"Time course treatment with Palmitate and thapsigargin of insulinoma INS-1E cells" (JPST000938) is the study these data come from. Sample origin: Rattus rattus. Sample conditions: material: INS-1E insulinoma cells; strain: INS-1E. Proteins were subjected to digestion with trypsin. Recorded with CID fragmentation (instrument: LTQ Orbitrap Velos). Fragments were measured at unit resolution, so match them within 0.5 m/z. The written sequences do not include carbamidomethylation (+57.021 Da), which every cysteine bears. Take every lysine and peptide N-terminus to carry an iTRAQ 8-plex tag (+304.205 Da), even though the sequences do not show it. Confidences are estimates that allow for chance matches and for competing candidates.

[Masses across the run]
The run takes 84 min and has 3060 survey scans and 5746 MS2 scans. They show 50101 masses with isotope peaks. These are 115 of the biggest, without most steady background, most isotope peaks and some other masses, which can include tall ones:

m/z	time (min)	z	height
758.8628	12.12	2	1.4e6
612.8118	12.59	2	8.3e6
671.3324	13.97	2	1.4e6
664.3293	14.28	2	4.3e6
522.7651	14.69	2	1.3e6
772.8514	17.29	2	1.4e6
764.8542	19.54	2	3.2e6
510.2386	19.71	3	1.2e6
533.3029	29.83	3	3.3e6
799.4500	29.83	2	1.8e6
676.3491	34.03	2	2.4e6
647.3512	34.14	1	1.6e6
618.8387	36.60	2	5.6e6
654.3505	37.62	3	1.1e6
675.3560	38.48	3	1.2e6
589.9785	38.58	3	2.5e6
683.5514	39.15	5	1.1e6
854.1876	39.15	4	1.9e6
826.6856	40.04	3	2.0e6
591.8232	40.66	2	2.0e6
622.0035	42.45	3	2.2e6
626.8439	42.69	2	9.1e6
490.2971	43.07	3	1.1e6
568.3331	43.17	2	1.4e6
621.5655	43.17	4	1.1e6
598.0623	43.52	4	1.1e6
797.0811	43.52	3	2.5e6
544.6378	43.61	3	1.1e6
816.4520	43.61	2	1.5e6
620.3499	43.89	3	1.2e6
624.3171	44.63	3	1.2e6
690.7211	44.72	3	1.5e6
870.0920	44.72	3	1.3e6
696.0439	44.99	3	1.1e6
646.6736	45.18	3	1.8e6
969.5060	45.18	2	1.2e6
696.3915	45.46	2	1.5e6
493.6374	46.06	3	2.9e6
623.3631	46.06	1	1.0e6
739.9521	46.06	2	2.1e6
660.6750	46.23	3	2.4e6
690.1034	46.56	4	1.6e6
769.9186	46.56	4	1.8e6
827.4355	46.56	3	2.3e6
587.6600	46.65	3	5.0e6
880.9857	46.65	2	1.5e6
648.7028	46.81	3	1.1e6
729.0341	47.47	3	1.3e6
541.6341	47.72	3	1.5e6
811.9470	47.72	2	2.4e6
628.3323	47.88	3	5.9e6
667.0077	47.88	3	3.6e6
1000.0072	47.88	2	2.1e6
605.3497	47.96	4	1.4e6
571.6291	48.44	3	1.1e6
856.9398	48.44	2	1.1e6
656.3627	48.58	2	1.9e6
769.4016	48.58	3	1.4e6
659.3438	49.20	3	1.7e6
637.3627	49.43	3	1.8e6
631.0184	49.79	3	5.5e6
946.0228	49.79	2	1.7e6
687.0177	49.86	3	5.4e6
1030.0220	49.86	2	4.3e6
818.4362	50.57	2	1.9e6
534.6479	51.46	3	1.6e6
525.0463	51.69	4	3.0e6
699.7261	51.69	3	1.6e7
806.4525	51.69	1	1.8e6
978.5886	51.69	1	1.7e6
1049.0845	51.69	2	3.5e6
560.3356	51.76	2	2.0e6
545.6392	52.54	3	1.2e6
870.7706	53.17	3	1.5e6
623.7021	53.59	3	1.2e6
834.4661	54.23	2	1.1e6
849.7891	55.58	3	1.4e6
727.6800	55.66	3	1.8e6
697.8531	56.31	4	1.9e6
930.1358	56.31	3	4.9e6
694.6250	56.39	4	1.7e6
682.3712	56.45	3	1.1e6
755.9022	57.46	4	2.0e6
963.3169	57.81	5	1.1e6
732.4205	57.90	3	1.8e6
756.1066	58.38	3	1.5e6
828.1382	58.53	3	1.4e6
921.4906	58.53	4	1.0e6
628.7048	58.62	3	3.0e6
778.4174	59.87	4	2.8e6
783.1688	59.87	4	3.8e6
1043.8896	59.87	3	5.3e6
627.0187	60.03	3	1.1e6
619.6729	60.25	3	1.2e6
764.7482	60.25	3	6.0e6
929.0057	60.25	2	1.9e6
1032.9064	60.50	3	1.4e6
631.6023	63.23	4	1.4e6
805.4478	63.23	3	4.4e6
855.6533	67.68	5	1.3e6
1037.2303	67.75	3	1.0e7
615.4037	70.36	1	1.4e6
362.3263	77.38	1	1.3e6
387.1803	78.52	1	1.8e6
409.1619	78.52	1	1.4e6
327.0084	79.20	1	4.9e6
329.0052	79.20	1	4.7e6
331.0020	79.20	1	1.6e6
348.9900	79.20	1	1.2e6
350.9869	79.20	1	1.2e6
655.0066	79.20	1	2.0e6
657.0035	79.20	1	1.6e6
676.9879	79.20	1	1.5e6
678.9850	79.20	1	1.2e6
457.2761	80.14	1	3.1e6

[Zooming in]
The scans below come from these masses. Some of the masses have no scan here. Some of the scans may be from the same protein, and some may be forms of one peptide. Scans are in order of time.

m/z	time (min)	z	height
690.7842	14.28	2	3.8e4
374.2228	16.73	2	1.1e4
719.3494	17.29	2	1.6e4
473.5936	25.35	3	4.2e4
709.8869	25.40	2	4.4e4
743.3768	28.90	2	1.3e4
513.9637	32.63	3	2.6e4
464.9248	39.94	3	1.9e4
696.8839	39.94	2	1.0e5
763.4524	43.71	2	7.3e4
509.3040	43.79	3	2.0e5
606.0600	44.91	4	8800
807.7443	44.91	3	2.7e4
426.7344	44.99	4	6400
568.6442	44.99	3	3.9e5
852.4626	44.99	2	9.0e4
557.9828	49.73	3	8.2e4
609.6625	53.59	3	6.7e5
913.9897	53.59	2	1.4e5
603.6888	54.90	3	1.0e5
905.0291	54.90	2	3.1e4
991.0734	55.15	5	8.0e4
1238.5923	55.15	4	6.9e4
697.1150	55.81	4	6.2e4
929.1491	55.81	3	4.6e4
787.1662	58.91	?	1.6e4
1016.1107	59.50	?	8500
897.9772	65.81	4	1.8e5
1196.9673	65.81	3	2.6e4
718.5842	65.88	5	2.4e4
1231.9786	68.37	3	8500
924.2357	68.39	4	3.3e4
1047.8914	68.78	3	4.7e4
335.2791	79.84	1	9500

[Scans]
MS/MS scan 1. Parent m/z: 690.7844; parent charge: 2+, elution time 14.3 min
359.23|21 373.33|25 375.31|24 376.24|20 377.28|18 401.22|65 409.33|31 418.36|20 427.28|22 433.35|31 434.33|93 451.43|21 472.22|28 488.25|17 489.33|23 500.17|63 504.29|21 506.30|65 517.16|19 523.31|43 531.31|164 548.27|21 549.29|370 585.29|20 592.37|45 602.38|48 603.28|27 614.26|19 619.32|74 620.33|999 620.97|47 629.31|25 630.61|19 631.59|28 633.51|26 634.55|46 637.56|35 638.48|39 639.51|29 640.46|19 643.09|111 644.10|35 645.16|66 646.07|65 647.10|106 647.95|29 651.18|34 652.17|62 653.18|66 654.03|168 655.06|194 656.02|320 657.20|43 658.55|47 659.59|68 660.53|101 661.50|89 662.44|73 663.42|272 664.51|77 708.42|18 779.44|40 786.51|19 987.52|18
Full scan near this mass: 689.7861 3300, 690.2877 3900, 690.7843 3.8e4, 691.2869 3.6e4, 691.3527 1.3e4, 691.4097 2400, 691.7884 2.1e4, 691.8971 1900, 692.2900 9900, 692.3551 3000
Likeliest peptide: not identified

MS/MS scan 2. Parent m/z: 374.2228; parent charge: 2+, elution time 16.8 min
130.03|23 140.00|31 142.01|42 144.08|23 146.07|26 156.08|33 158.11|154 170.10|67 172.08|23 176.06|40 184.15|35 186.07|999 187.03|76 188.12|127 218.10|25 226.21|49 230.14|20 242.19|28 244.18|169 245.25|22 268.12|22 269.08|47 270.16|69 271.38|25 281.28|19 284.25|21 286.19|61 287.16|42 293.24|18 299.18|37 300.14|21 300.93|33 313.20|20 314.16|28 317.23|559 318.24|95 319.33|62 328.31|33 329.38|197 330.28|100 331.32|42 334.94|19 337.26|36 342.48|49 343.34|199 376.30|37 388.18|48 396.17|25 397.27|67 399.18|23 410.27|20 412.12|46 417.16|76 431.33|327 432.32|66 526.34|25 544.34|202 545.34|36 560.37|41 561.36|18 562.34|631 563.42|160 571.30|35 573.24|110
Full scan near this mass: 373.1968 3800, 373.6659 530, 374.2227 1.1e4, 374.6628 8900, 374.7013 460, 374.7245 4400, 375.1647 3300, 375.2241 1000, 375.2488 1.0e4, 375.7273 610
Likeliest peptide: none found

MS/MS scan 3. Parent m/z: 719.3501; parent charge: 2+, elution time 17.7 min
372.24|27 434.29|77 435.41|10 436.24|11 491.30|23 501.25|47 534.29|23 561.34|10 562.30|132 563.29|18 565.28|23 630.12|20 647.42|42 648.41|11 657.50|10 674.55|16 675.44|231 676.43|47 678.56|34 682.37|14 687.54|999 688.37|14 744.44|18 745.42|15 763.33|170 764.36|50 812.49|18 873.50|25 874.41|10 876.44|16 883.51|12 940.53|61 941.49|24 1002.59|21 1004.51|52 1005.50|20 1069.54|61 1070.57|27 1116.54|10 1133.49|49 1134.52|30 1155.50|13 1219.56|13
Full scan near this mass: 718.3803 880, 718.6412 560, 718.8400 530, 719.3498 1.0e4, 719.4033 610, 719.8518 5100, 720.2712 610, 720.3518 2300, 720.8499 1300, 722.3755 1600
Likeliest peptide: QQWEEEER
Confidence: 0.90
From: Coiled-coil domain-containing protein 174 (Ccdc174, Q5PQS7, Rattus norvegicus)
Peaks accounted for: 562.30 -> y4+; 563.29 -> y4+ isotope

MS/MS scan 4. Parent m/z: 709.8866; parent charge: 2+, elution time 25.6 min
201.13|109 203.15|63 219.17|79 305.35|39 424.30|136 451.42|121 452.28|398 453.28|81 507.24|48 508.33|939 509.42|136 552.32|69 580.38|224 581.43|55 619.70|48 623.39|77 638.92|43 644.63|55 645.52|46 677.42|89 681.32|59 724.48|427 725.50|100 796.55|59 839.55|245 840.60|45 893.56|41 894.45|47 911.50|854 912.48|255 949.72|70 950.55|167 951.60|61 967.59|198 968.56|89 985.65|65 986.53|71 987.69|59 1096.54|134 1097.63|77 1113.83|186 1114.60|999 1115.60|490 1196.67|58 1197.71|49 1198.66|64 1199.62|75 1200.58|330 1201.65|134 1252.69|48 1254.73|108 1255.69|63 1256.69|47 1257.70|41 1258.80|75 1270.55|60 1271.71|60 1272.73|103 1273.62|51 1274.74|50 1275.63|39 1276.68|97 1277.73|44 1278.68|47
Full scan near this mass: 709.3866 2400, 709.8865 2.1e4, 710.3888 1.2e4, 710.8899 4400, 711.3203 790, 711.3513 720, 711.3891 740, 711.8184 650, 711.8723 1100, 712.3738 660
Likeliest peptide: FQDTDGK
Confidence: 0.99
From: 6-phosphogluconate dehydrogenase, decarboxylating (Pgd, P85968, Rattus norvegicus)
Peaks accounted for: 424.30 -> a1+; 451.42 -> y1+; 452.28 -> b1+; 453.28 -> b1+ isotope; 508.33 -> y2+; 509.42 -> y2+ isotope; 552.32 -> a2+; 580.38 -> b2+; 581.43 -> b2+ isotope; 623.39 -> y3+; 677.42 -> b3-H2O+; 724.48 -> y4+; 725.50 -> y4+ isotope; 796.55 -> b4+; 839.55 -> y5+; 840.60 -> y5+ isotope; 893.56 -> b5-H2O+; 894.45 -> b5-NH3+; 911.50 -> b5+; 912.48 -> b5+ isotope; 950.55 -> b6-H2O+ or y6-NH3+; 967.59 -> y6+; 968.56 -> b6+

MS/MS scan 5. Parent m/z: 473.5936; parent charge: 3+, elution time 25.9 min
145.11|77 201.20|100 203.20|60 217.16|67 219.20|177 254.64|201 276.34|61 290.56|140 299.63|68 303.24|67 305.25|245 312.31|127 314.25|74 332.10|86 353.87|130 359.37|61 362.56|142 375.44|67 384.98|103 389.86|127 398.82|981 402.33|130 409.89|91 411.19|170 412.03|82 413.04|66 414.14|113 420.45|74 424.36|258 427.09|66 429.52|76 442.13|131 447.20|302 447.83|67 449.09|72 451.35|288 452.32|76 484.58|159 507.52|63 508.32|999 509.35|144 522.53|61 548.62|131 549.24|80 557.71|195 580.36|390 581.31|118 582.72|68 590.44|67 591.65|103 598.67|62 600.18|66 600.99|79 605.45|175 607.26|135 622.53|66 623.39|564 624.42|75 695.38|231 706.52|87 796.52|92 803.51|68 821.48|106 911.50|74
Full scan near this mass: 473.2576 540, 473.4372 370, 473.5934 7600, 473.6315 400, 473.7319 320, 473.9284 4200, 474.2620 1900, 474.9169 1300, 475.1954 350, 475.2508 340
Same neutral mass as scan 4, at another charge and at about the same time. Shared peaks include that scan's b1+, b2+, b4+, b5+, y1+, y2+ and y3+.
Likeliest peptide: FQDTDGK
Confidence: 0.98
From: 6-phosphogluconate dehydrogenase, decarboxylating (Pgd, P85968, Rattus norvegicus)
Peaks accounted for: 312.31 -> y3++; 353.87 -> y4-H2O++; 389.86 -> b4-H2O++; 398.82 -> b4++; 420.45 -> y5++; 424.36 -> a1+; 447.20 -> b5-H2O++; 451.35 -> y1+; 452.32 -> b1+; 484.58 -> y6++ or b6++; 508.32 -> y2+; 509.35 -> y2+ isotope; 580.36 -> b2+; 581.31 -> b2+ isotope; 605.45 -> y3-H2O+; 623.39 -> y3+; 624.42 -> y3+ isotope; 695.38 -> b3+; 796.52 -> b4+; 821.48 -> y5-H2O+; 911.50 -> b5+

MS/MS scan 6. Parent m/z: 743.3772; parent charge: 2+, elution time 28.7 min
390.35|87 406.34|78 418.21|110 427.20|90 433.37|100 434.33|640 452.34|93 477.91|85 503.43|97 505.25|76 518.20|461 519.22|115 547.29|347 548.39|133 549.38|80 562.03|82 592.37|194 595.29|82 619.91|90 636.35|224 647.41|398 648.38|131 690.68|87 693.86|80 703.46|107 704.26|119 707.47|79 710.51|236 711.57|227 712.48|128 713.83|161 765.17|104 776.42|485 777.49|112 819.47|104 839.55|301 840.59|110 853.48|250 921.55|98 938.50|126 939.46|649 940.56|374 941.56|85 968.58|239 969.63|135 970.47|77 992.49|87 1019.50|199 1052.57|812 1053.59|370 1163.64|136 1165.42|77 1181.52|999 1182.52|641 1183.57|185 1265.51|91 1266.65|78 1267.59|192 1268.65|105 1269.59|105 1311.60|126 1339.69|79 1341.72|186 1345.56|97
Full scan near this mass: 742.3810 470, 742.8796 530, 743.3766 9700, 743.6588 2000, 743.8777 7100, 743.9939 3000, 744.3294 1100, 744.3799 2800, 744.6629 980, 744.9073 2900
Likeliest peptide: ELYEESQQR
Confidence: 0.99
From: E3 ubiquitin-protein ligase TTC3 (Ttc3, D3ZSP7, Rattus norvegicus)
Peaks accounted for: 406.34 -> a1+; 434.33 -> b1+; 518.20 -> y4+; 519.22 -> y4+ isotope; 547.29 -> b2+; 548.39 -> b2+ isotope; 647.41 -> y5+; 648.38 -> y5+ isotope; 710.51 -> b3+; 776.42 -> y6+; 777.49 -> y6+ isotope; 839.55 -> b4+; 840.59 -> b4+ isotope; 939.46 -> y7+; 940.56 -> y7+ isotope; 968.58 -> b5+; 969.63 -> b5+ isotope; 1052.57 -> y8+; 1053.59 -> y8+ isotope; 1311.60 -> b8+

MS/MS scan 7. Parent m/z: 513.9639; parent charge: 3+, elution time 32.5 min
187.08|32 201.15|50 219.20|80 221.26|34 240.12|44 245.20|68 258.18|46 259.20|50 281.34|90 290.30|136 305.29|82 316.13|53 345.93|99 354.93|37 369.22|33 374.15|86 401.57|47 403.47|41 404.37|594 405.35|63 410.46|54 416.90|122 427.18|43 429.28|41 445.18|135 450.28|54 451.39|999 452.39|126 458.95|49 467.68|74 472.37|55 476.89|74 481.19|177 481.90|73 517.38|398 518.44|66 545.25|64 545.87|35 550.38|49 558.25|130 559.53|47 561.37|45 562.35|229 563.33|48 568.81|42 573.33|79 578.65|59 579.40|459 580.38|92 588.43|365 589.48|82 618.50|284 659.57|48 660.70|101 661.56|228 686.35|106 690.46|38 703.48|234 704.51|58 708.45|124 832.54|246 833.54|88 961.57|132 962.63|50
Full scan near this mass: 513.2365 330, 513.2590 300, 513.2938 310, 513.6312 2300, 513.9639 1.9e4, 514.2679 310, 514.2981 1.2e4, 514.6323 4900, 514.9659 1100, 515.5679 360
Likeliest peptide: VIADEEQK
Confidence: 0.99
From: Tripartite motif-containing protein 44 (Trim44, Q6QA27, Rattus norvegicus)
Peaks accounted for: 290.30 -> y2++; 404.37 -> b1+; 405.35 -> b1+ isotope; 416.90 -> b5++; 451.39 -> y1+; 452.39 -> y1+ isotope; 476.89 -> y5++; 481.19 -> b6++; 517.38 -> b2+; 518.44 -> b2+ isotope; 562.35 -> y2-NH3+; 563.33 -> y2-NH3+ isotope; 568.81 -> y7++; 579.40 -> y2+; 580.38 -> y2+ isotope; 588.43 -> b3+; 589.48 -> b3+ isotope; 690.46 -> y3-H2O+; 703.48 -> b4+; 704.51 -> b4+ isotope; 708.45 -> y3+; 832.54 -> b5+; 833.54 -> b5+ isotope; 961.57 -> b6+; 962.63 -> b6+ isotope

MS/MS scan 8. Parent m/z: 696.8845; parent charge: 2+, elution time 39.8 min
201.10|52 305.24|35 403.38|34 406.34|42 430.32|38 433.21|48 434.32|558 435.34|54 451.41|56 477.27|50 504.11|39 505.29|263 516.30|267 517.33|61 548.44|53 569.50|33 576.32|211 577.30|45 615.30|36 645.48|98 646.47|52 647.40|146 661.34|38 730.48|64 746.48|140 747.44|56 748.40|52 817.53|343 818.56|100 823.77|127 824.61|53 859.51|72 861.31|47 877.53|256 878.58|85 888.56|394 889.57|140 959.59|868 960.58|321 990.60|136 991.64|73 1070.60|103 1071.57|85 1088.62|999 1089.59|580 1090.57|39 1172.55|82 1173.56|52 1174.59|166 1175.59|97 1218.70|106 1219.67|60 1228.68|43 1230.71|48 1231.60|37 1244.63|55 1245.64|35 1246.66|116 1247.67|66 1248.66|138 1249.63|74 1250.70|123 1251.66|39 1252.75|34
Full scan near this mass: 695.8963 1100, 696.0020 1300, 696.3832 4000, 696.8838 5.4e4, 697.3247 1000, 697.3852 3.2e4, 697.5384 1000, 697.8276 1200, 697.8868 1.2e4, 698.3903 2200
Likeliest peptide: EAAATEIVER
Confidence: 0.99
From: Probable proline--tRNA ligase, mitochondrial (Pars2, Q5M7W7, Rattus norvegicus)
Peaks accounted for: 403.38 -> y3+; 406.34 -> a1+; 434.32 -> b1+; 435.34 -> b1+ isotope; 477.27 -> a2+; 505.29 -> b2+; 516.30 -> y4+; 517.33 -> y4+ isotope; 548.44 -> a3+; 576.32 -> b3+; 577.30 -> b3+ isotope; 645.48 -> y5+; 646.47 -> y5+ isotope; 647.40 -> b4+; 730.48 -> b5-H2O+; 746.48 -> y6+; 747.44 -> y6+ isotope; 817.53 -> y7+; 818.56 -> y7+ isotope; 859.51 -> b6-H2O+; 877.53 -> b6+; 878.58 -> b6+ isotope; 888.56 -> y8+; 889.57 -> y8+ isotope; 959.59 -> y9+; 960.58 -> y9+ isotope; 990.60 -> b7+; 991.64 -> b7+ isotope; 1218.70 -> b9+; 1219.67 -> b9+ isotope

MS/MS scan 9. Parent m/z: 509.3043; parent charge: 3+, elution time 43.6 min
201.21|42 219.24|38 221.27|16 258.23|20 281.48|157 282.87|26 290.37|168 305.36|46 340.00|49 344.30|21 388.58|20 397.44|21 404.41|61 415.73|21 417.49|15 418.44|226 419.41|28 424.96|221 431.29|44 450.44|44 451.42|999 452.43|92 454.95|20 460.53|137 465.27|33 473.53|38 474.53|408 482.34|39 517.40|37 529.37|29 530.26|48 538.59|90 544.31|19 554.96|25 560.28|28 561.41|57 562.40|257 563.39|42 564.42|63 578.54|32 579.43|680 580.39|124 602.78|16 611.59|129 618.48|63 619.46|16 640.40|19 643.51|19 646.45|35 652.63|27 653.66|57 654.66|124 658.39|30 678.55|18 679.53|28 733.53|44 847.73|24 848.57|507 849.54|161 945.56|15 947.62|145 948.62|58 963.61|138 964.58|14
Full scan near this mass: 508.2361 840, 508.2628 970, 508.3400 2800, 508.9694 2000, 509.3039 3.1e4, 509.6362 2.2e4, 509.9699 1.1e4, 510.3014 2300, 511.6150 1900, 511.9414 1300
Likeliest peptide: LSLDDVQK
Confidence: 0.98
From: Nipped-B protein (Nipbl, A0A0G2K0J4, Rattus norvegicus)
Peaks accounted for: 290.37 -> y2++; 397.44 -> y4++; 418.44 -> b1+; 419.41 -> b1+ isotope; 424.96 -> b5++; 451.42 -> y1+; 452.43 -> y1+ isotope; 454.95 -> y5++; 474.53 -> b6++; 529.37 -> b7-H2O++; 538.59 -> b7++; 554.96 -> y7++; 561.41 -> y2-H2O+; 562.40 -> y2-NH3+; 563.39 -> y2-NH3+ isotope; 579.43 -> y2+; 580.39 -> y2+ isotope; 618.48 -> b3+; 619.46 -> b3+ isotope; 678.55 -> y3+; 733.53 -> b4+; 848.57 -> b5+; 849.54 -> b5+ isotope; 947.62 -> b6+; 948.62 -> b6+ isotope

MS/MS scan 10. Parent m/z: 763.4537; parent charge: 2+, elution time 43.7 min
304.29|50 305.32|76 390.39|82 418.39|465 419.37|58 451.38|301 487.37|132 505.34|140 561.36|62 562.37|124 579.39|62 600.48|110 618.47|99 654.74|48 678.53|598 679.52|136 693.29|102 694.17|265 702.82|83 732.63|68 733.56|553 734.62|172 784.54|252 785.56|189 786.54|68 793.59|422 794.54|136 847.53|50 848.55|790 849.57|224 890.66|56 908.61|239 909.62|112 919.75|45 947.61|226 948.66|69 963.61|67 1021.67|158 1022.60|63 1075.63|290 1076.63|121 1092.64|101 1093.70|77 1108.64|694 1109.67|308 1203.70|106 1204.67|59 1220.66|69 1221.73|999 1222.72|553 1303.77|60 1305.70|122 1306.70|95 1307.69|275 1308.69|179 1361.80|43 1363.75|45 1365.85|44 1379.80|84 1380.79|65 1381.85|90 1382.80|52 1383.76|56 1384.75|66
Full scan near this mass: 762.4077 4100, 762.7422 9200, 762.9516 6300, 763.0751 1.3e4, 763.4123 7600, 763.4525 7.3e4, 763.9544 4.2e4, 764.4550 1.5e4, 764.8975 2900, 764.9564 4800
The same neutral mass as scan 9, at another charge and at about the same time. Recurring here: that scan's b1+, b3+, b4+, b5+, b6+, y1+, y2+ and y3+.
Likeliest peptide: LSLDDVQK
Confidence: 0.99
From: Nipped-B protein (Nipbl, A0A0G2K0J4, Rattus norvegicus)
Peaks accounted for: 390.39 -> a1+; 418.39 -> b1+; 419.37 -> b1+ isotope; 451.38 -> y1+; 487.37 -> b2-H2O+; 505.34 -> b2+; 561.36 -> y2-H2O+; 562.37 -> y2-NH3+; 579.39 -> y2+; 600.48 -> b3-H2O+; 618.47 -> b3+; 678.53 -> y3+; 679.52 -> y3+ isotope; 733.56 -> b4+; 734.62 -> b4+ isotope; 793.59 -> y4+; 794.54 -> y4+ isotope; 848.55 -> b5+; 849.57 -> b5+ isotope; 890.66 -> y5-H2O+; 908.61 -> y5+; 909.62 -> y5+ isotope; 947.61 -> b6+; 948.66 -> b6+ isotope; 1021.67 -> y6+; 1022.60 -> y6+ isotope; 1075.63 -> b7+; 1076.63 -> b7+ isotope; 1108.64 -> y7+; 1109.67 -> y7+ isotope

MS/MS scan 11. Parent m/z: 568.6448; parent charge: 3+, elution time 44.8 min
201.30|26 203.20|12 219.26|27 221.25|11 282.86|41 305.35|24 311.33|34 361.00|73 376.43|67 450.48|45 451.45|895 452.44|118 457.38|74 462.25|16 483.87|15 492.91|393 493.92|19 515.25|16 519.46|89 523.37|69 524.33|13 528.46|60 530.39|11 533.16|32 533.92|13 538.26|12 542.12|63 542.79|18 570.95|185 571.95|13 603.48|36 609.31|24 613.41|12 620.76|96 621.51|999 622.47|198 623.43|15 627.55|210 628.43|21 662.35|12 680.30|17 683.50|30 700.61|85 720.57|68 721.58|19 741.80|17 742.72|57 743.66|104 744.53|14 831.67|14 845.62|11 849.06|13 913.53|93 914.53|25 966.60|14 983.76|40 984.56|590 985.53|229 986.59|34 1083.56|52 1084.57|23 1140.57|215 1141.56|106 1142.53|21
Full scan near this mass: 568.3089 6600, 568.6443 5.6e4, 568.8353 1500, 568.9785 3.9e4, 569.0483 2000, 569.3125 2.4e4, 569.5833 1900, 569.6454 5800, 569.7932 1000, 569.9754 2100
Likeliest peptide: AFCDDAVGLK
Confidence: 0.99
From: RAP1 GTPase activating protein 2 (Rap1gap2, A0A8I6AMZ1, Rattus norvegicus)
Peaks accounted for: 282.86 -> y2++; 311.33 -> y3++; 361.00 -> y4++; 376.43 -> b1+; 451.45 -> y1+; 452.44 -> y1+ isotope; 457.38 -> b5++; 492.91 -> b6++; 523.37 -> b2+; 524.33 -> b2+ isotope; 570.95 -> b8++; 603.48 -> y3-H2O+; 621.51 -> y3+; 622.47 -> y3+ isotope; 627.55 -> b9++; 683.50 -> b3+; 720.57 -> y4+; 721.58 -> y4+ isotope; 913.53 -> b5+; 914.53 -> b5+ isotope; 984.56 -> b6+; 985.53 -> b6+ isotope; 1083.56 -> b7+; 1084.57 -> b7+ isotope; 1140.57 -> b8+; 1141.56 -> b8+ isotope

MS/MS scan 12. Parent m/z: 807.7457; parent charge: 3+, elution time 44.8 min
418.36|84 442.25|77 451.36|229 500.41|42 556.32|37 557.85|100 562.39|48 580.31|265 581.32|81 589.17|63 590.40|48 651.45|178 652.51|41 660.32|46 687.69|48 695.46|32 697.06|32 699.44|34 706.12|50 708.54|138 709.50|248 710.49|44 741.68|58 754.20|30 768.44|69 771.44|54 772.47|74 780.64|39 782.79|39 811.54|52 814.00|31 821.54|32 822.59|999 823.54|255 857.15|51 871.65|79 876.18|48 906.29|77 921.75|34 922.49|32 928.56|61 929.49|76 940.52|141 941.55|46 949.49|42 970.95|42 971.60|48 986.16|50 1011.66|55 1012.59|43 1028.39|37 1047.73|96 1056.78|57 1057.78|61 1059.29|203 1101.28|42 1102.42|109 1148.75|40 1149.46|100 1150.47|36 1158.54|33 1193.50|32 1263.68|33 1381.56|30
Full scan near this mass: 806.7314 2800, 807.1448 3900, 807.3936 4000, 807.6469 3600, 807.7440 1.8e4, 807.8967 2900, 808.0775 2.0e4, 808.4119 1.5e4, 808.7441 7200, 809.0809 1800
Likeliest peptide: LYQIPQTDM[Oxidation]AECAEK
Confidence: 0.99
From: Neurofibromin 1 (Nf1, A0A0G2JWL3, Rattus norvegicus)
Peaks accounted for: 418.36 -> b1+; 451.36 -> y1+; 562.39 -> y2-H2O+; 651.45 -> y3+; 652.51 -> y3+ isotope; 709.50 -> b3+; 710.49 -> b3+ isotope; 811.54 -> y4+; 822.59 -> b4+; 823.54 -> b4+ isotope; 857.15 -> y12++; 922.49 -> y5-H2O+; 940.52 -> y5+; 941.55 -> y5+ isotope; 986.16 -> b14++; 1011.66 -> y6+; 1012.59 -> y6+ isotope; 1047.73 -> b6+; 1148.75 -> b7+; 1158.54 -> y7+; 1263.68 -> b8+

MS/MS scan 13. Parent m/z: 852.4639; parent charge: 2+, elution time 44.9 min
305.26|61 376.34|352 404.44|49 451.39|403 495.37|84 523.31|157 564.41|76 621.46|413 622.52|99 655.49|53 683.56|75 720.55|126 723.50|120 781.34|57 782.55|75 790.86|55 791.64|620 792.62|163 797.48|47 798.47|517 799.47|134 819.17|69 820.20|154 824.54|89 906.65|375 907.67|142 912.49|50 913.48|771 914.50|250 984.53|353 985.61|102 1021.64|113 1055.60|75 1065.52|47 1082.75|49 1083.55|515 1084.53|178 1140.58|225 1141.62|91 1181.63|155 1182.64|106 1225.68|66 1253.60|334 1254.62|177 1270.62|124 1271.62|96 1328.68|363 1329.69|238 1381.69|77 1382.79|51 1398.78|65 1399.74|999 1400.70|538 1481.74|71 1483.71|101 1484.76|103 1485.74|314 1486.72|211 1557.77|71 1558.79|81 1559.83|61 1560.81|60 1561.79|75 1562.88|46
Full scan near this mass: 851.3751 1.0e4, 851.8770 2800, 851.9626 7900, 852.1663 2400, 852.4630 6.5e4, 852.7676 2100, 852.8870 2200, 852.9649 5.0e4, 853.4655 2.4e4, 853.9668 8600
The same neutral mass as scan 11, at another charge and at about the same time. The peaks in common include scan 11's b3+, b5+, b6+, b7+, b8+, y1+, y3+ and y4+.
Likeliest peptide: AFCDDAVGLK
Confidence: 0.99
From: RAP1 GTPase activating protein 2 (Rap1gap2, A0A8I6AMZ1, Rattus norvegicus)
Peaks accounted for: 376.34 -> b1+; 451.39 -> y1+; 495.37 -> a2+; 523.31 -> b2+; 564.41 -> y2+; 621.46 -> y3+; 622.52 -> y3+ isotope; 655.49 -> a3+; 683.56 -> b3+; 720.55 -> y4+; 791.64 -> y5+; 792.62 -> y5+ isotope; 798.47 -> b4+; 799.47 -> b4+ isotope; 906.65 -> y6+; 907.67 -> y6+ isotope; 913.48 -> b5+; 914.50 -> b5+ isotope; 984.53 -> b6+; 985.61 -> b6+ isotope; 1021.64 -> y7+; 1055.60 -> a7+; 1065.52 -> b7-H2O+; 1083.55 -> b7+; 1084.53 -> b7+ isotope; 1140.58 -> b8+; 1141.62 -> b8+ isotope; 1181.63 -> y8+; 1182.64 -> y8+ isotope; 1225.68 -> a9+; 1253.60 -> b9+; 1254.62 -> b9+ isotope; 1328.68 -> y9+; 1329.69 -> y9+ isotope

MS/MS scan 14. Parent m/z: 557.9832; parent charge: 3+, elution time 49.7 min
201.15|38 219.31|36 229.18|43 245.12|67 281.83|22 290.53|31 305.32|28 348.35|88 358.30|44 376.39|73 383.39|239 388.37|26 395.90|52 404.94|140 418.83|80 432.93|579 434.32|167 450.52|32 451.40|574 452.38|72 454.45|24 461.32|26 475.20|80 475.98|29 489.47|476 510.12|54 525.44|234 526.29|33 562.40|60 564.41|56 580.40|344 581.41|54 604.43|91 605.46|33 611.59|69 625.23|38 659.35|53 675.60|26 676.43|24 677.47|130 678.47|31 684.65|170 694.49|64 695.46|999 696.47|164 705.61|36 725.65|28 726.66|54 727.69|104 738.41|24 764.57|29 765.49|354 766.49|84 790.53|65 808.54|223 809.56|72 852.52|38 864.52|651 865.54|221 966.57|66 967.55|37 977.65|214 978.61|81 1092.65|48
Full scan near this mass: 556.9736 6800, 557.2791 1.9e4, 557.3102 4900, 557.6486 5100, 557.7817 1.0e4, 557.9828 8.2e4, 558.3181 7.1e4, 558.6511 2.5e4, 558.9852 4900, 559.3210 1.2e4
Likeliest peptide: ELW[Dioxidation]VIDEK
Confidence: 0.90
From: Electron transfer flavoprotein-ubiquinone oxidoreductase, mitochondrial (Etfdh, Q6UPE1, Rattus norvegicus)
Peaks accounted for: 348.35 -> y3++; 383.39 -> b3++; 404.94 -> y4++; 432.93 -> b4++; 434.32 -> b1+; 451.40 -> y1+; 452.38 -> y1+ isotope; 454.45 -> y5++; 489.47 -> b5++; 562.40 -> y2-H2O+; 580.40 -> y2+; 581.41 -> y2+ isotope; 677.47 -> y3-H2O+; 695.46 -> y3+; 696.47 -> y3+ isotope; 765.49 -> b3+; 766.49 -> b3+ isotope; 790.53 -> y4-H2O+; 808.54 -> y4+; 809.56 -> y4+ isotope; 864.52 -> b4+; 865.54 -> b4+ isotope; 977.65 -> b5+; 978.61 -> b5+ isotope; 1092.65 -> b6+

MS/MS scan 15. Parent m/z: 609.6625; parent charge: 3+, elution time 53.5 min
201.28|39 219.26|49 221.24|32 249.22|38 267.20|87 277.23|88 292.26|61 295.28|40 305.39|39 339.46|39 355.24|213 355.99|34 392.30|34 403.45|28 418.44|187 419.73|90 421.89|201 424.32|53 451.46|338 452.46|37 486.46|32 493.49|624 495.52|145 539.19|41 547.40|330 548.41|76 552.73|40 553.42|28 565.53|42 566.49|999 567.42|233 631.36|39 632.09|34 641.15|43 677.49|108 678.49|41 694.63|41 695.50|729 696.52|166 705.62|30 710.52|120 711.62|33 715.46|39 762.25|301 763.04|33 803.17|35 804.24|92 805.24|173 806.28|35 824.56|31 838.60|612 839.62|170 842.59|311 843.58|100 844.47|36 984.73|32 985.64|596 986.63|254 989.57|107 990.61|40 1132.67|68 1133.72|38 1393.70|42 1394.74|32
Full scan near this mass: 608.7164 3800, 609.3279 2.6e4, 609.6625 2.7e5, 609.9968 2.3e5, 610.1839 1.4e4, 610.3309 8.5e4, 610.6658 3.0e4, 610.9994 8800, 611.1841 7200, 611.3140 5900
Likeliest peptide: IEYQFFEDK
Confidence: 0.99
From: UDP-glucose:glycoprotein glucosyltransferase 1 (Uggt1, Q9JLA3, Rattus norvegicus)
Peaks accounted for: 418.44 -> b1+; 419.73 -> b4++; 421.89 -> y4++; 451.46 -> y1+; 452.46 -> y1+ isotope; 486.46 -> y5-H2O++; 493.49 -> b5++; 495.52 -> y5++; 547.40 -> b2+; 566.49 -> y2+; 567.42 -> y2+ isotope; 631.36 -> b7++; 641.15 -> y7++; 677.49 -> y3-H2O+; 695.50 -> y3+; 696.52 -> y3+ isotope; 705.62 -> y8++; 710.52 -> b3+; 711.62 -> b3+ isotope; 824.56 -> y4-H2O+; 838.60 -> b4+; 839.62 -> b4+ isotope; 842.59 -> y4+; 843.58 -> y4+ isotope; 985.64 -> b5+; 986.63 -> b5+ isotope; 989.57 -> y5+; 990.61 -> y5+ isotope; 1132.67 -> b6+; 1133.72 -> b6+ isotope

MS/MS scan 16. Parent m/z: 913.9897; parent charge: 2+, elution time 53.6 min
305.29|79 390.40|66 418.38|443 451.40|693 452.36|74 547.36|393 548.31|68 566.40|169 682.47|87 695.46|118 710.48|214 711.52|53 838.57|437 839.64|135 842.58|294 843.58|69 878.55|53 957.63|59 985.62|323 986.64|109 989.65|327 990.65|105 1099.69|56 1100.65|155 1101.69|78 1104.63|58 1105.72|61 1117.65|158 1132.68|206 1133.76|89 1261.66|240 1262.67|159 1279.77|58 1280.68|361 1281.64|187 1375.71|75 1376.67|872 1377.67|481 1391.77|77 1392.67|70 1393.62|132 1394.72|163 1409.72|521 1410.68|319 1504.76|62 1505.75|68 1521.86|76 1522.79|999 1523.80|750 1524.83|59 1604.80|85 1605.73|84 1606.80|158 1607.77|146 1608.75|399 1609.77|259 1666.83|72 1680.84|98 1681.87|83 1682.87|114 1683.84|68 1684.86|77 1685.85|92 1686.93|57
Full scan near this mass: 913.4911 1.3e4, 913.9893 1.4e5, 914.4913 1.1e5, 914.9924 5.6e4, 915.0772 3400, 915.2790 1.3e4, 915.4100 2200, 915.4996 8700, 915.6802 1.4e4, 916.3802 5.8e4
Same neutral mass as scan 15, at another charge and at about the same time. Recurring here: scan 15's b4+, b5+, b6+, y1+, y2+, y3+, y4+ and y5+.
Likeliest peptide: IEYQFFEDK
Confidence: 0.99
From: UDP-glucose:glycoprotein glucosyltransferase 1 (Uggt1, Q9JLA3, Rattus norvegicus)
Peaks accounted for: 390.40 -> a1+; 418.38 -> b1+; 451.40 -> y1+; 452.36 -> y1+ isotope; 547.36 -> b2+; 566.40 -> y2+; 682.47 -> a3+; 695.46 -> y3+; 710.48 -> b3+; 711.52 -> b3+ isotope; 838.57 -> b4+; 839.64 -> b4+ isotope; 842.58 -> y4+; 843.58 -> y4+ isotope; 957.63 -> a5+; 985.62 -> b5+; 986.64 -> b5+ isotope; 989.65 -> y5+; 990.65 -> y5+ isotope; 1099.69 -> y6-H2O+; 1100.65 -> y6-NH3+; 1101.69 -> y6-NH3+ isotope; 1104.63 -> a6+; 1117.65 -> y6+; 1132.68 -> b6+; 1133.76 -> b6+ isotope; 1261.66 -> b7+; 1280.68 -> y7+; 1281.64 -> y7+ isotope; 1376.67 -> b8+; 1377.67 -> b8+ isotope; 1391.77 -> y8-H2O+; 1409.72 -> y8+; 1410.68 -> y8+ isotope

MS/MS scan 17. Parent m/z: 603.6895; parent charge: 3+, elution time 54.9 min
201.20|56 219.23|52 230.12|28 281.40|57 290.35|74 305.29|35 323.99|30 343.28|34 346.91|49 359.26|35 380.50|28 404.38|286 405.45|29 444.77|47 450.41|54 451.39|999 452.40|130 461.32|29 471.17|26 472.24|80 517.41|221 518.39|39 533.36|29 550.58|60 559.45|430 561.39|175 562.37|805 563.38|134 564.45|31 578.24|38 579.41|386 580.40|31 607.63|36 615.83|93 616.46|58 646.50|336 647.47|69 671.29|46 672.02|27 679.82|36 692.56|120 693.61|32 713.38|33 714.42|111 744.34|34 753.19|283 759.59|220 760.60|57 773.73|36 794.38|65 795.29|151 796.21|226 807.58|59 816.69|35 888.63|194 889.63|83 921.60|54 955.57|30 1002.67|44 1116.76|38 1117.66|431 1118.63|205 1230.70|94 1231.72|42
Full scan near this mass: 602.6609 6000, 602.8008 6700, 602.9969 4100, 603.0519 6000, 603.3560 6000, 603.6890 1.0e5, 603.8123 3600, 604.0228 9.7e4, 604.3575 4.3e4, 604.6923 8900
Likeliest peptide: VLELENDLQK
Confidence: 0.99
From: Huntingtin interacting protein 1 (Hip1, A0A8I6GA90, Rattus norvegicus)
Peaks accounted for: 290.35 -> y2++; 346.91 -> y3++; 404.38 -> b1+; 405.45 -> b1+ isotope; 451.39 -> y1+; 452.40 -> y1+ isotope; 461.32 -> y5++; 517.41 -> b2+; 518.39 -> b2+ isotope; 559.45 -> b7++; 561.39 -> y2-H2O+; 562.37 -> y2-NH3+; 563.38 -> y2-NH3+ isotope; 579.41 -> y2+; 580.40 -> y2+ isotope; 615.83 -> b8++; 646.50 -> b3+; 647.47 -> b3+ isotope; 692.56 -> y3+; 693.61 -> y3+ isotope; 759.59 -> b4+; 760.60 -> b4+ isotope; 807.58 -> y4+; 888.63 -> b5+; 889.63 -> b5+ isotope; 921.60 -> y5+; 1002.67 -> b6+; 1117.66 -> b7+; 1118.63 -> b7+ isotope; 1230.70 -> b8+; 1231.72 -> b8+ isotope

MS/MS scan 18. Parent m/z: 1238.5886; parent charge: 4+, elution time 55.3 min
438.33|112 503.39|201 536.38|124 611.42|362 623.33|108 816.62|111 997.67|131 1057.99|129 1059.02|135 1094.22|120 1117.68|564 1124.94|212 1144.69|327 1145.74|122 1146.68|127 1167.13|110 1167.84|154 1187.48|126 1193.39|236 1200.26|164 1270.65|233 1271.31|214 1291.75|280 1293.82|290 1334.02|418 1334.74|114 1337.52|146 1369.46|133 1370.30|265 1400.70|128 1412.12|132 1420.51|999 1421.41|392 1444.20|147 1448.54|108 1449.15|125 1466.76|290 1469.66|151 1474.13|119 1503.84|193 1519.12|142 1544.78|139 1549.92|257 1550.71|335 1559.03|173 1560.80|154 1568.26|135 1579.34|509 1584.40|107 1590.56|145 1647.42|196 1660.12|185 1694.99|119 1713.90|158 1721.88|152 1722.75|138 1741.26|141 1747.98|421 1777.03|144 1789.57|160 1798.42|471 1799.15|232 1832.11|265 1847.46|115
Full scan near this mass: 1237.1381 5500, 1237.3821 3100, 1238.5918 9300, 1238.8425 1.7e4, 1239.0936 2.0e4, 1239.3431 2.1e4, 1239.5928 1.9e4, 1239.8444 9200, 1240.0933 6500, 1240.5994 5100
Likeliest peptide: ENGLNAGLAFPTGCSLNNCAAHYTPNAGDTTVLQYDDICK
Confidence: 0.90
From: Methionine aminopeptidase 2 (Metap2, P38062, Rattus norvegicus)
Peaks accounted for: 611.42 -> y2+; 1117.68 -> y6+; 1144.69 -> b9+; 1145.74 -> b9+ isotope; 1291.75 -> b10+; 1293.82 -> y20++ or y32+++; 1369.46 -> b23++; 1412.12 -> y36+++; 1559.03 -> y10+; 1560.80 -> b27++; 1579.34 -> y25++; 1747.98 -> b31++; 1777.03 -> b15-NH3+; 1832.11 -> y13+

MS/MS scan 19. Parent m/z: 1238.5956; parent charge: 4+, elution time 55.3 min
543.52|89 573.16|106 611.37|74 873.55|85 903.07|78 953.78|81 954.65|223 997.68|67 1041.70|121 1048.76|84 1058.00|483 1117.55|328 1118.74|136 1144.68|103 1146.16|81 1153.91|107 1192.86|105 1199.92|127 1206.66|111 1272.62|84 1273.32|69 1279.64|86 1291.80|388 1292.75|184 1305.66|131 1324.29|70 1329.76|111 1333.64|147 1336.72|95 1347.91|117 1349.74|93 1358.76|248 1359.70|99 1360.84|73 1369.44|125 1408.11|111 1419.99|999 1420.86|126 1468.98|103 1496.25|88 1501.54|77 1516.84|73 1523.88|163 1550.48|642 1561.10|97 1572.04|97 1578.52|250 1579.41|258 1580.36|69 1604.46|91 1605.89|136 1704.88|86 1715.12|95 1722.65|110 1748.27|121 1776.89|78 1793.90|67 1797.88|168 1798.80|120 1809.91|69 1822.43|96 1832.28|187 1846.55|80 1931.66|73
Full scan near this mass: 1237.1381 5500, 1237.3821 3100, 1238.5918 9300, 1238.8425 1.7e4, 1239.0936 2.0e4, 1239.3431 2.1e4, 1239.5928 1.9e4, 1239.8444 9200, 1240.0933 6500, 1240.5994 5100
The same precursor as scan 18 and at about the same time. Shared peaks include scan 18's b9+, b10+, b23++, b27++, b31++, y2+ and y6+.
Likeliest peptide: ENGLNAGLAFPTGCSLNNCAAHYTPNAGDTTVLQYDDICK
Confidence: 0.90
From: Methionine aminopeptidase 2 (Metap2, P38062, Rattus norvegicus)
Peaks accounted for: 611.37 -> y2+; 954.65 -> y5+; 1058.00 -> y16++; 1117.55 -> y6+; 1118.74 -> y6+ isotope; 1144.68 -> b9+; 1291.80 -> b10+; 1292.75 -> b10+ isotope; 1358.76 -> y8+; 1359.70 -> y8+ isotope; 1369.44 -> b23++; 1419.99 -> b24++; 1561.10 -> b27++; 1748.27 -> b31++; 1776.89 -> b15-NH3+; 1793.90 -> b15+

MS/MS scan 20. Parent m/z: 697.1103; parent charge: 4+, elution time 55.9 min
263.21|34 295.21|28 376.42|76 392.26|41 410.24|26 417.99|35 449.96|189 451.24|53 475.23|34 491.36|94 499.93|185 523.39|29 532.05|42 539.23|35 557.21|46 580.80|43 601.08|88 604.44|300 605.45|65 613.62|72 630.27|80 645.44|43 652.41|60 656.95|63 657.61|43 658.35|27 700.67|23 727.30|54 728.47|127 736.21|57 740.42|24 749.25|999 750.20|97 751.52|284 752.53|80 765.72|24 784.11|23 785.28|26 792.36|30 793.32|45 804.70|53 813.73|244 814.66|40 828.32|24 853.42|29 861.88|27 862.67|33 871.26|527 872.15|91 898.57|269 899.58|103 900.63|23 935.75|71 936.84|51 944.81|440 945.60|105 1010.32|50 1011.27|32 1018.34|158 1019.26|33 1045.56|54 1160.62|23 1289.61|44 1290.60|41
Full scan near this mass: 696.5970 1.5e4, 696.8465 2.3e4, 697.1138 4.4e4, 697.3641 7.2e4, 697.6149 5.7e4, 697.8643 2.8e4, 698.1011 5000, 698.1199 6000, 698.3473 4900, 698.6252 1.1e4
Likeliest peptide: ADIFM[Oxidation]FDEPSSYLDVKQR
Confidence: 0.99
From: ATP-binding cassette sub-family E member 1 (Abce1, A6IYH8, Rattus norvegicus)
Peaks accounted for: 376.42 -> b1+; 417.99 -> y4++; 449.96 -> b5++; 491.36 -> b2+; 499.93 -> y10+++; 532.05 -> y6++; 604.44 -> b3+; 605.45 -> b3+ isotope; 630.27 -> y13+++; 656.95 -> y8++; 700.67 -> y9++; 728.47 -> b10-H2O++ or y15+++; 749.25 -> y10++; 751.52 -> b4+; 752.53 -> b4+ isotope; 813.73 -> y11++; 853.42 -> b12-H2O++; 871.26 -> y12++; 898.57 -> b5+; 899.58 -> b5+ isotope; 944.81 -> y13++; 1018.34 -> y14++; 1045.56 -> b6+; 1160.62 -> b7+; 1289.61 -> b8+; 1290.60 -> b8+ isotope

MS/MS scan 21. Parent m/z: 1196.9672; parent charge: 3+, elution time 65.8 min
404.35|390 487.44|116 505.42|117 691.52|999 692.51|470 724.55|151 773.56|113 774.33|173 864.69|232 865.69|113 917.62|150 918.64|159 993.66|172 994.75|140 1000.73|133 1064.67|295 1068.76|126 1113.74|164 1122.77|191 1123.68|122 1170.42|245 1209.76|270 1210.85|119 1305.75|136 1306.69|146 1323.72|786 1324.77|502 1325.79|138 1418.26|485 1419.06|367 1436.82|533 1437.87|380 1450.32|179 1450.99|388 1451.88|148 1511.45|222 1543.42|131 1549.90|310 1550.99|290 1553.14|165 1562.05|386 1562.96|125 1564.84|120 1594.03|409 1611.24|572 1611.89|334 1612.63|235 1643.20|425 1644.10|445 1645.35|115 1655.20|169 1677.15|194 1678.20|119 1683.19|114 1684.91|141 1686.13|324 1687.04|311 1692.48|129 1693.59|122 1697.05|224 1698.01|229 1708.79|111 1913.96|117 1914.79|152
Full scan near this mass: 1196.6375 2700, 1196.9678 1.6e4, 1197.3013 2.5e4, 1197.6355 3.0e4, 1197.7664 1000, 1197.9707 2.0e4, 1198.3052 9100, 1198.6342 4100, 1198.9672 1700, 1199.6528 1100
Likeliest peptide: VTGEPEM[Oxidation]IGTEVISEFLINSEESKVAR
Confidence: 0.99
From: Trafficking protein particle complex subunit 8 (Trappc8, A0A8I6AGT6, Rattus norvegicus)
Peaks accounted for: 404.35 -> b1+; 487.44 -> b2-H2O+; 505.42 -> b2+; 691.52 -> b4+; 692.51 -> b4+ isotope; 864.69 -> y5+; 865.69 -> y5+ isotope; 917.62 -> b6+; 993.66 -> y6+; 1064.67 -> b7+; 1122.77 -> y7+; 1123.68 -> y7+ isotope; 1209.76 -> y8+; 1210.85 -> y8+ isotope; 1305.75 -> y9-H2O+; 1306.69 -> y9-NH3+; 1323.72 -> y9+; 1324.77 -> y9+ isotope; 1436.82 -> y10+; 1437.87 -> y10+ isotope; 1549.90 -> y11+; 1550.99 -> y11+ isotope; 1677.15 -> b13+; 1678.20 -> b13+ isotope; 1697.05 -> y12+; 1698.01 -> y12+ isotope

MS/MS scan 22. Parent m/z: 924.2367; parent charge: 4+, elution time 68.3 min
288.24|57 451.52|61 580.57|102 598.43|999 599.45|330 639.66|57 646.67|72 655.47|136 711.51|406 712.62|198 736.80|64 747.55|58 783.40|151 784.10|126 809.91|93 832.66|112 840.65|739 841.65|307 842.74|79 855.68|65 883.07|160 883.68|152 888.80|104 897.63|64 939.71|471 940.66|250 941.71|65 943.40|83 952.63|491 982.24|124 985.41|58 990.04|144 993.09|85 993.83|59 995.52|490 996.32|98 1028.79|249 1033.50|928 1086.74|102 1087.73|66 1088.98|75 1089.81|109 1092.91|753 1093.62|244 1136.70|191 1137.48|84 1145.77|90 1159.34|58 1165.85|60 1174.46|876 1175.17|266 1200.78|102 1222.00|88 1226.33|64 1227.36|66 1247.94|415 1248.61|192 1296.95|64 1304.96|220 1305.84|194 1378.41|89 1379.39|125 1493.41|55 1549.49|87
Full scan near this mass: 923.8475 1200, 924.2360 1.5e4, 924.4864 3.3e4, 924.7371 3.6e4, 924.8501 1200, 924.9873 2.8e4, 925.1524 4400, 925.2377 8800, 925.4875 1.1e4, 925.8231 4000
Likeliest peptide: FQPALLDLSTVEDHNAQYFNFVELPAAALR
Confidence: 0.90
From: Protein O-linked-mannose beta-1,4-N-acetylglucosaminyltransferase 2 (Pomgnt2, Q5NDF0, Rattus norvegicus)
Peaks accounted for: 288.24 -> y2+; 580.57 -> b2+; 598.43 -> y6+; 599.45 -> y6+ isotope; 711.51 -> y7+; 712.62 -> y7+ isotope; 840.65 -> y8+; 841.65 -> y8+ isotope; 855.68 -> y15++; 939.71 -> y9+; 940.66 -> y9+ isotope; 993.09 -> b15++; 1028.79 -> b16++; 1086.74 -> y10+; 1087.73 -> y10+ isotope; 1089.81 -> b7+; 1092.91 -> b17++; 1174.46 -> b18++; 1200.78 -> y11+; 1247.94 -> b19++; 1304.96 -> b20++; 1378.41 -> b21++

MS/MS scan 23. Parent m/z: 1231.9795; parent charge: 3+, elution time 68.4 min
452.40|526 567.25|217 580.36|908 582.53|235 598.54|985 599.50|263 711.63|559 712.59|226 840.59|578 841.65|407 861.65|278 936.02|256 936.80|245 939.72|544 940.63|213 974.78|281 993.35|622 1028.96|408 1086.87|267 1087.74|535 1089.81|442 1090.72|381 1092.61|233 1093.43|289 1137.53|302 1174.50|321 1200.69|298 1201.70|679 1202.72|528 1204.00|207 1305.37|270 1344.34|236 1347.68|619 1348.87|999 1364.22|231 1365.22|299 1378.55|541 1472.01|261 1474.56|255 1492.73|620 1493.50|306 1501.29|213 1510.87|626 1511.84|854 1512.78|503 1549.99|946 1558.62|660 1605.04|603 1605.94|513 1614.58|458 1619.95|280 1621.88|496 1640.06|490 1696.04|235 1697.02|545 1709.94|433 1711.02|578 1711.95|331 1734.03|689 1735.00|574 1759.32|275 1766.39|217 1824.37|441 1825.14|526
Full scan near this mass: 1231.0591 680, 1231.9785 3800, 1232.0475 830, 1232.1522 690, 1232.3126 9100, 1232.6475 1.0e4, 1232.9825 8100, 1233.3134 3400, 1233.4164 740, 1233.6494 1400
The same neutral mass as scan 22, in a different charge state and at about the same time. Recurring here: that scan's b18++, b21++, y6+, y7+, y8+, y9+, y10+ and y11+.
Likeliest peptide: FQPALLDLSTVEDHNAQYFNFVELPAAALR
Confidence: 0.99
From: Protein O-linked-mannose beta-1,4-N-acetylglucosaminyltransferase 2 (Pomgnt2, Q5NDF0, Rattus norvegicus)
Peaks accounted for: 452.40 -> b1+; 580.36 -> b2+; 598.54 -> y6+; 599.50 -> y6+ isotope; 711.63 -> y7+; 712.59 -> y7+ isotope; 840.59 -> y8+; 861.65 -> b5+; 936.02 -> b14++; 939.72 -> y9+; 940.63 -> y9+ isotope; 974.78 -> b6+; 993.35 -> b15++; 1028.96 -> b16++; 1086.87 -> y10+; 1089.81 -> b7+; 1090.72 -> b7+ isotope; 1092.61 -> b17++; 1174.50 -> b18++; 1200.69 -> y11+; 1347.68 -> y12+; 1378.55 -> b21++; 1472.01 -> b11-H2O+; 1492.73 -> b23++; 1510.87 -> y13+; 1621.88 -> y29++; 1709.94 -> y15+; 1734.03 -> b13+; 1735.00 -> b13+ isotope

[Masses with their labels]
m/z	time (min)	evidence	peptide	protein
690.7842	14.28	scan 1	unknown	-
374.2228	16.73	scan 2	unknown	-
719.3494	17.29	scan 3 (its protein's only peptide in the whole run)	QQWEEEER	Ccdc174 (rests on one peptide)
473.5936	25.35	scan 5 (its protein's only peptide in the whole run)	FQDTDGK	Pgd (rests on one peptide)
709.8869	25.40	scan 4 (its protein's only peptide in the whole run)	FQDTDGK	Pgd (rests on one peptide)
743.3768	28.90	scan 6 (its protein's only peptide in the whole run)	ELYEESQQR	Ttc3 (rests on one peptide)
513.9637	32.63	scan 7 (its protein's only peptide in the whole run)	VIADEEQK	Trim44 (rests on one peptide)
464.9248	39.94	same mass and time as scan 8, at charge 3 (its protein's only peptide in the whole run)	EAAATEIVER	Pars2 (rests on one peptide)
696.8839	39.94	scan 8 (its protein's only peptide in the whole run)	EAAATEIVER	Pars2 (rests on one peptide)
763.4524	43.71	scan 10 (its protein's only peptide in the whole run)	LSLDDVQK	Nipbl (rests on one peptide)
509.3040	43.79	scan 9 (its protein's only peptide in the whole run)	LSLDDVQK	Nipbl (rests on one peptide)
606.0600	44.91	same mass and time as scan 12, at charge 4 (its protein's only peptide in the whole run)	LYQIPQTDM[Oxidation]AECAEK	Nf1 (rests on one peptide)
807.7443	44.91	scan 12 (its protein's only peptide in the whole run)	LYQIPQTDM[Oxidation]AECAEK	Nf1 (rests on one peptide)
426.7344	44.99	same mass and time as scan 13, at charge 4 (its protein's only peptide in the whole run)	AFCDDAVGLK	Rap1gap2 (rests on one peptide)
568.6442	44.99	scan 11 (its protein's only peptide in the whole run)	AFCDDAVGLK	Rap1gap2 (rests on one peptide)
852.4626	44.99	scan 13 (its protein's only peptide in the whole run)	AFCDDAVGLK	Rap1gap2 (rests on one peptide)
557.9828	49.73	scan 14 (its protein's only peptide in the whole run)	ELW[Dioxidation]VIDEK	Etfdh (rests on one peptide)
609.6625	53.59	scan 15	IEYQFFEDK	Uggt1
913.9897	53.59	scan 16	IEYQFFEDK	Uggt1
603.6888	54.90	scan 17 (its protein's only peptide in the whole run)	VLELENDLQK	Hip1 (rests on one peptide)
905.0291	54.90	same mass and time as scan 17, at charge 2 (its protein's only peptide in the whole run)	VLELENDLQK	Hip1 (rests on one peptide)
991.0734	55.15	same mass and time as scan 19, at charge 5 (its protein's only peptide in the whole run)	ENGLNAGLAFPTGCSLNNCAAHYTPNAGDTTVLQYDDICK	Metap2 (rests on one peptide)
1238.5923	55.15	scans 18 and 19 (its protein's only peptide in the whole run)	ENGLNAGLAFPTGCSLNNCAAHYTPNAGDTTVLQYDDICK	Metap2 (rests on one peptide)
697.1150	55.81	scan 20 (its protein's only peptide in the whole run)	ADIFM[Oxidation]FDEPSSYLDVKQR	Abce1 (rests on one peptide)
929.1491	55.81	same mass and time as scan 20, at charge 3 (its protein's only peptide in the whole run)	ADIFM[Oxidation]FDEPSSYLDVKQR	Abce1 (rests on one peptide)
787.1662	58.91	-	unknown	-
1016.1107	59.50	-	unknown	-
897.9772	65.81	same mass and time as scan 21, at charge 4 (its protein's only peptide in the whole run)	VTGEPEM[Oxidation]IGTEVISEFLINSEESKVAR	Trappc8 (rests on one peptide)
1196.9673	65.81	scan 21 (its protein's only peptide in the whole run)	VTGEPEM[Oxidation]IGTEVISEFLINSEESKVAR	Trappc8 (rests on one peptide)
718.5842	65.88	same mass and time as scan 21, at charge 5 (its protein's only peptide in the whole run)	VTGEPEM[Oxidation]IGTEVISEFLINSEESKVAR	Trappc8 (rests on one peptide)
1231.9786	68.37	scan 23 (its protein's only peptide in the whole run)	FQPALLDLSTVEDHNAQYFNFVELPAAALR	Pomgnt2 (rests on one peptide)
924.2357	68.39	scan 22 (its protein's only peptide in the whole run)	FQPALLDLSTVEDHNAQYFNFVELPAAALR	Pomgnt2 (rests on one peptide)
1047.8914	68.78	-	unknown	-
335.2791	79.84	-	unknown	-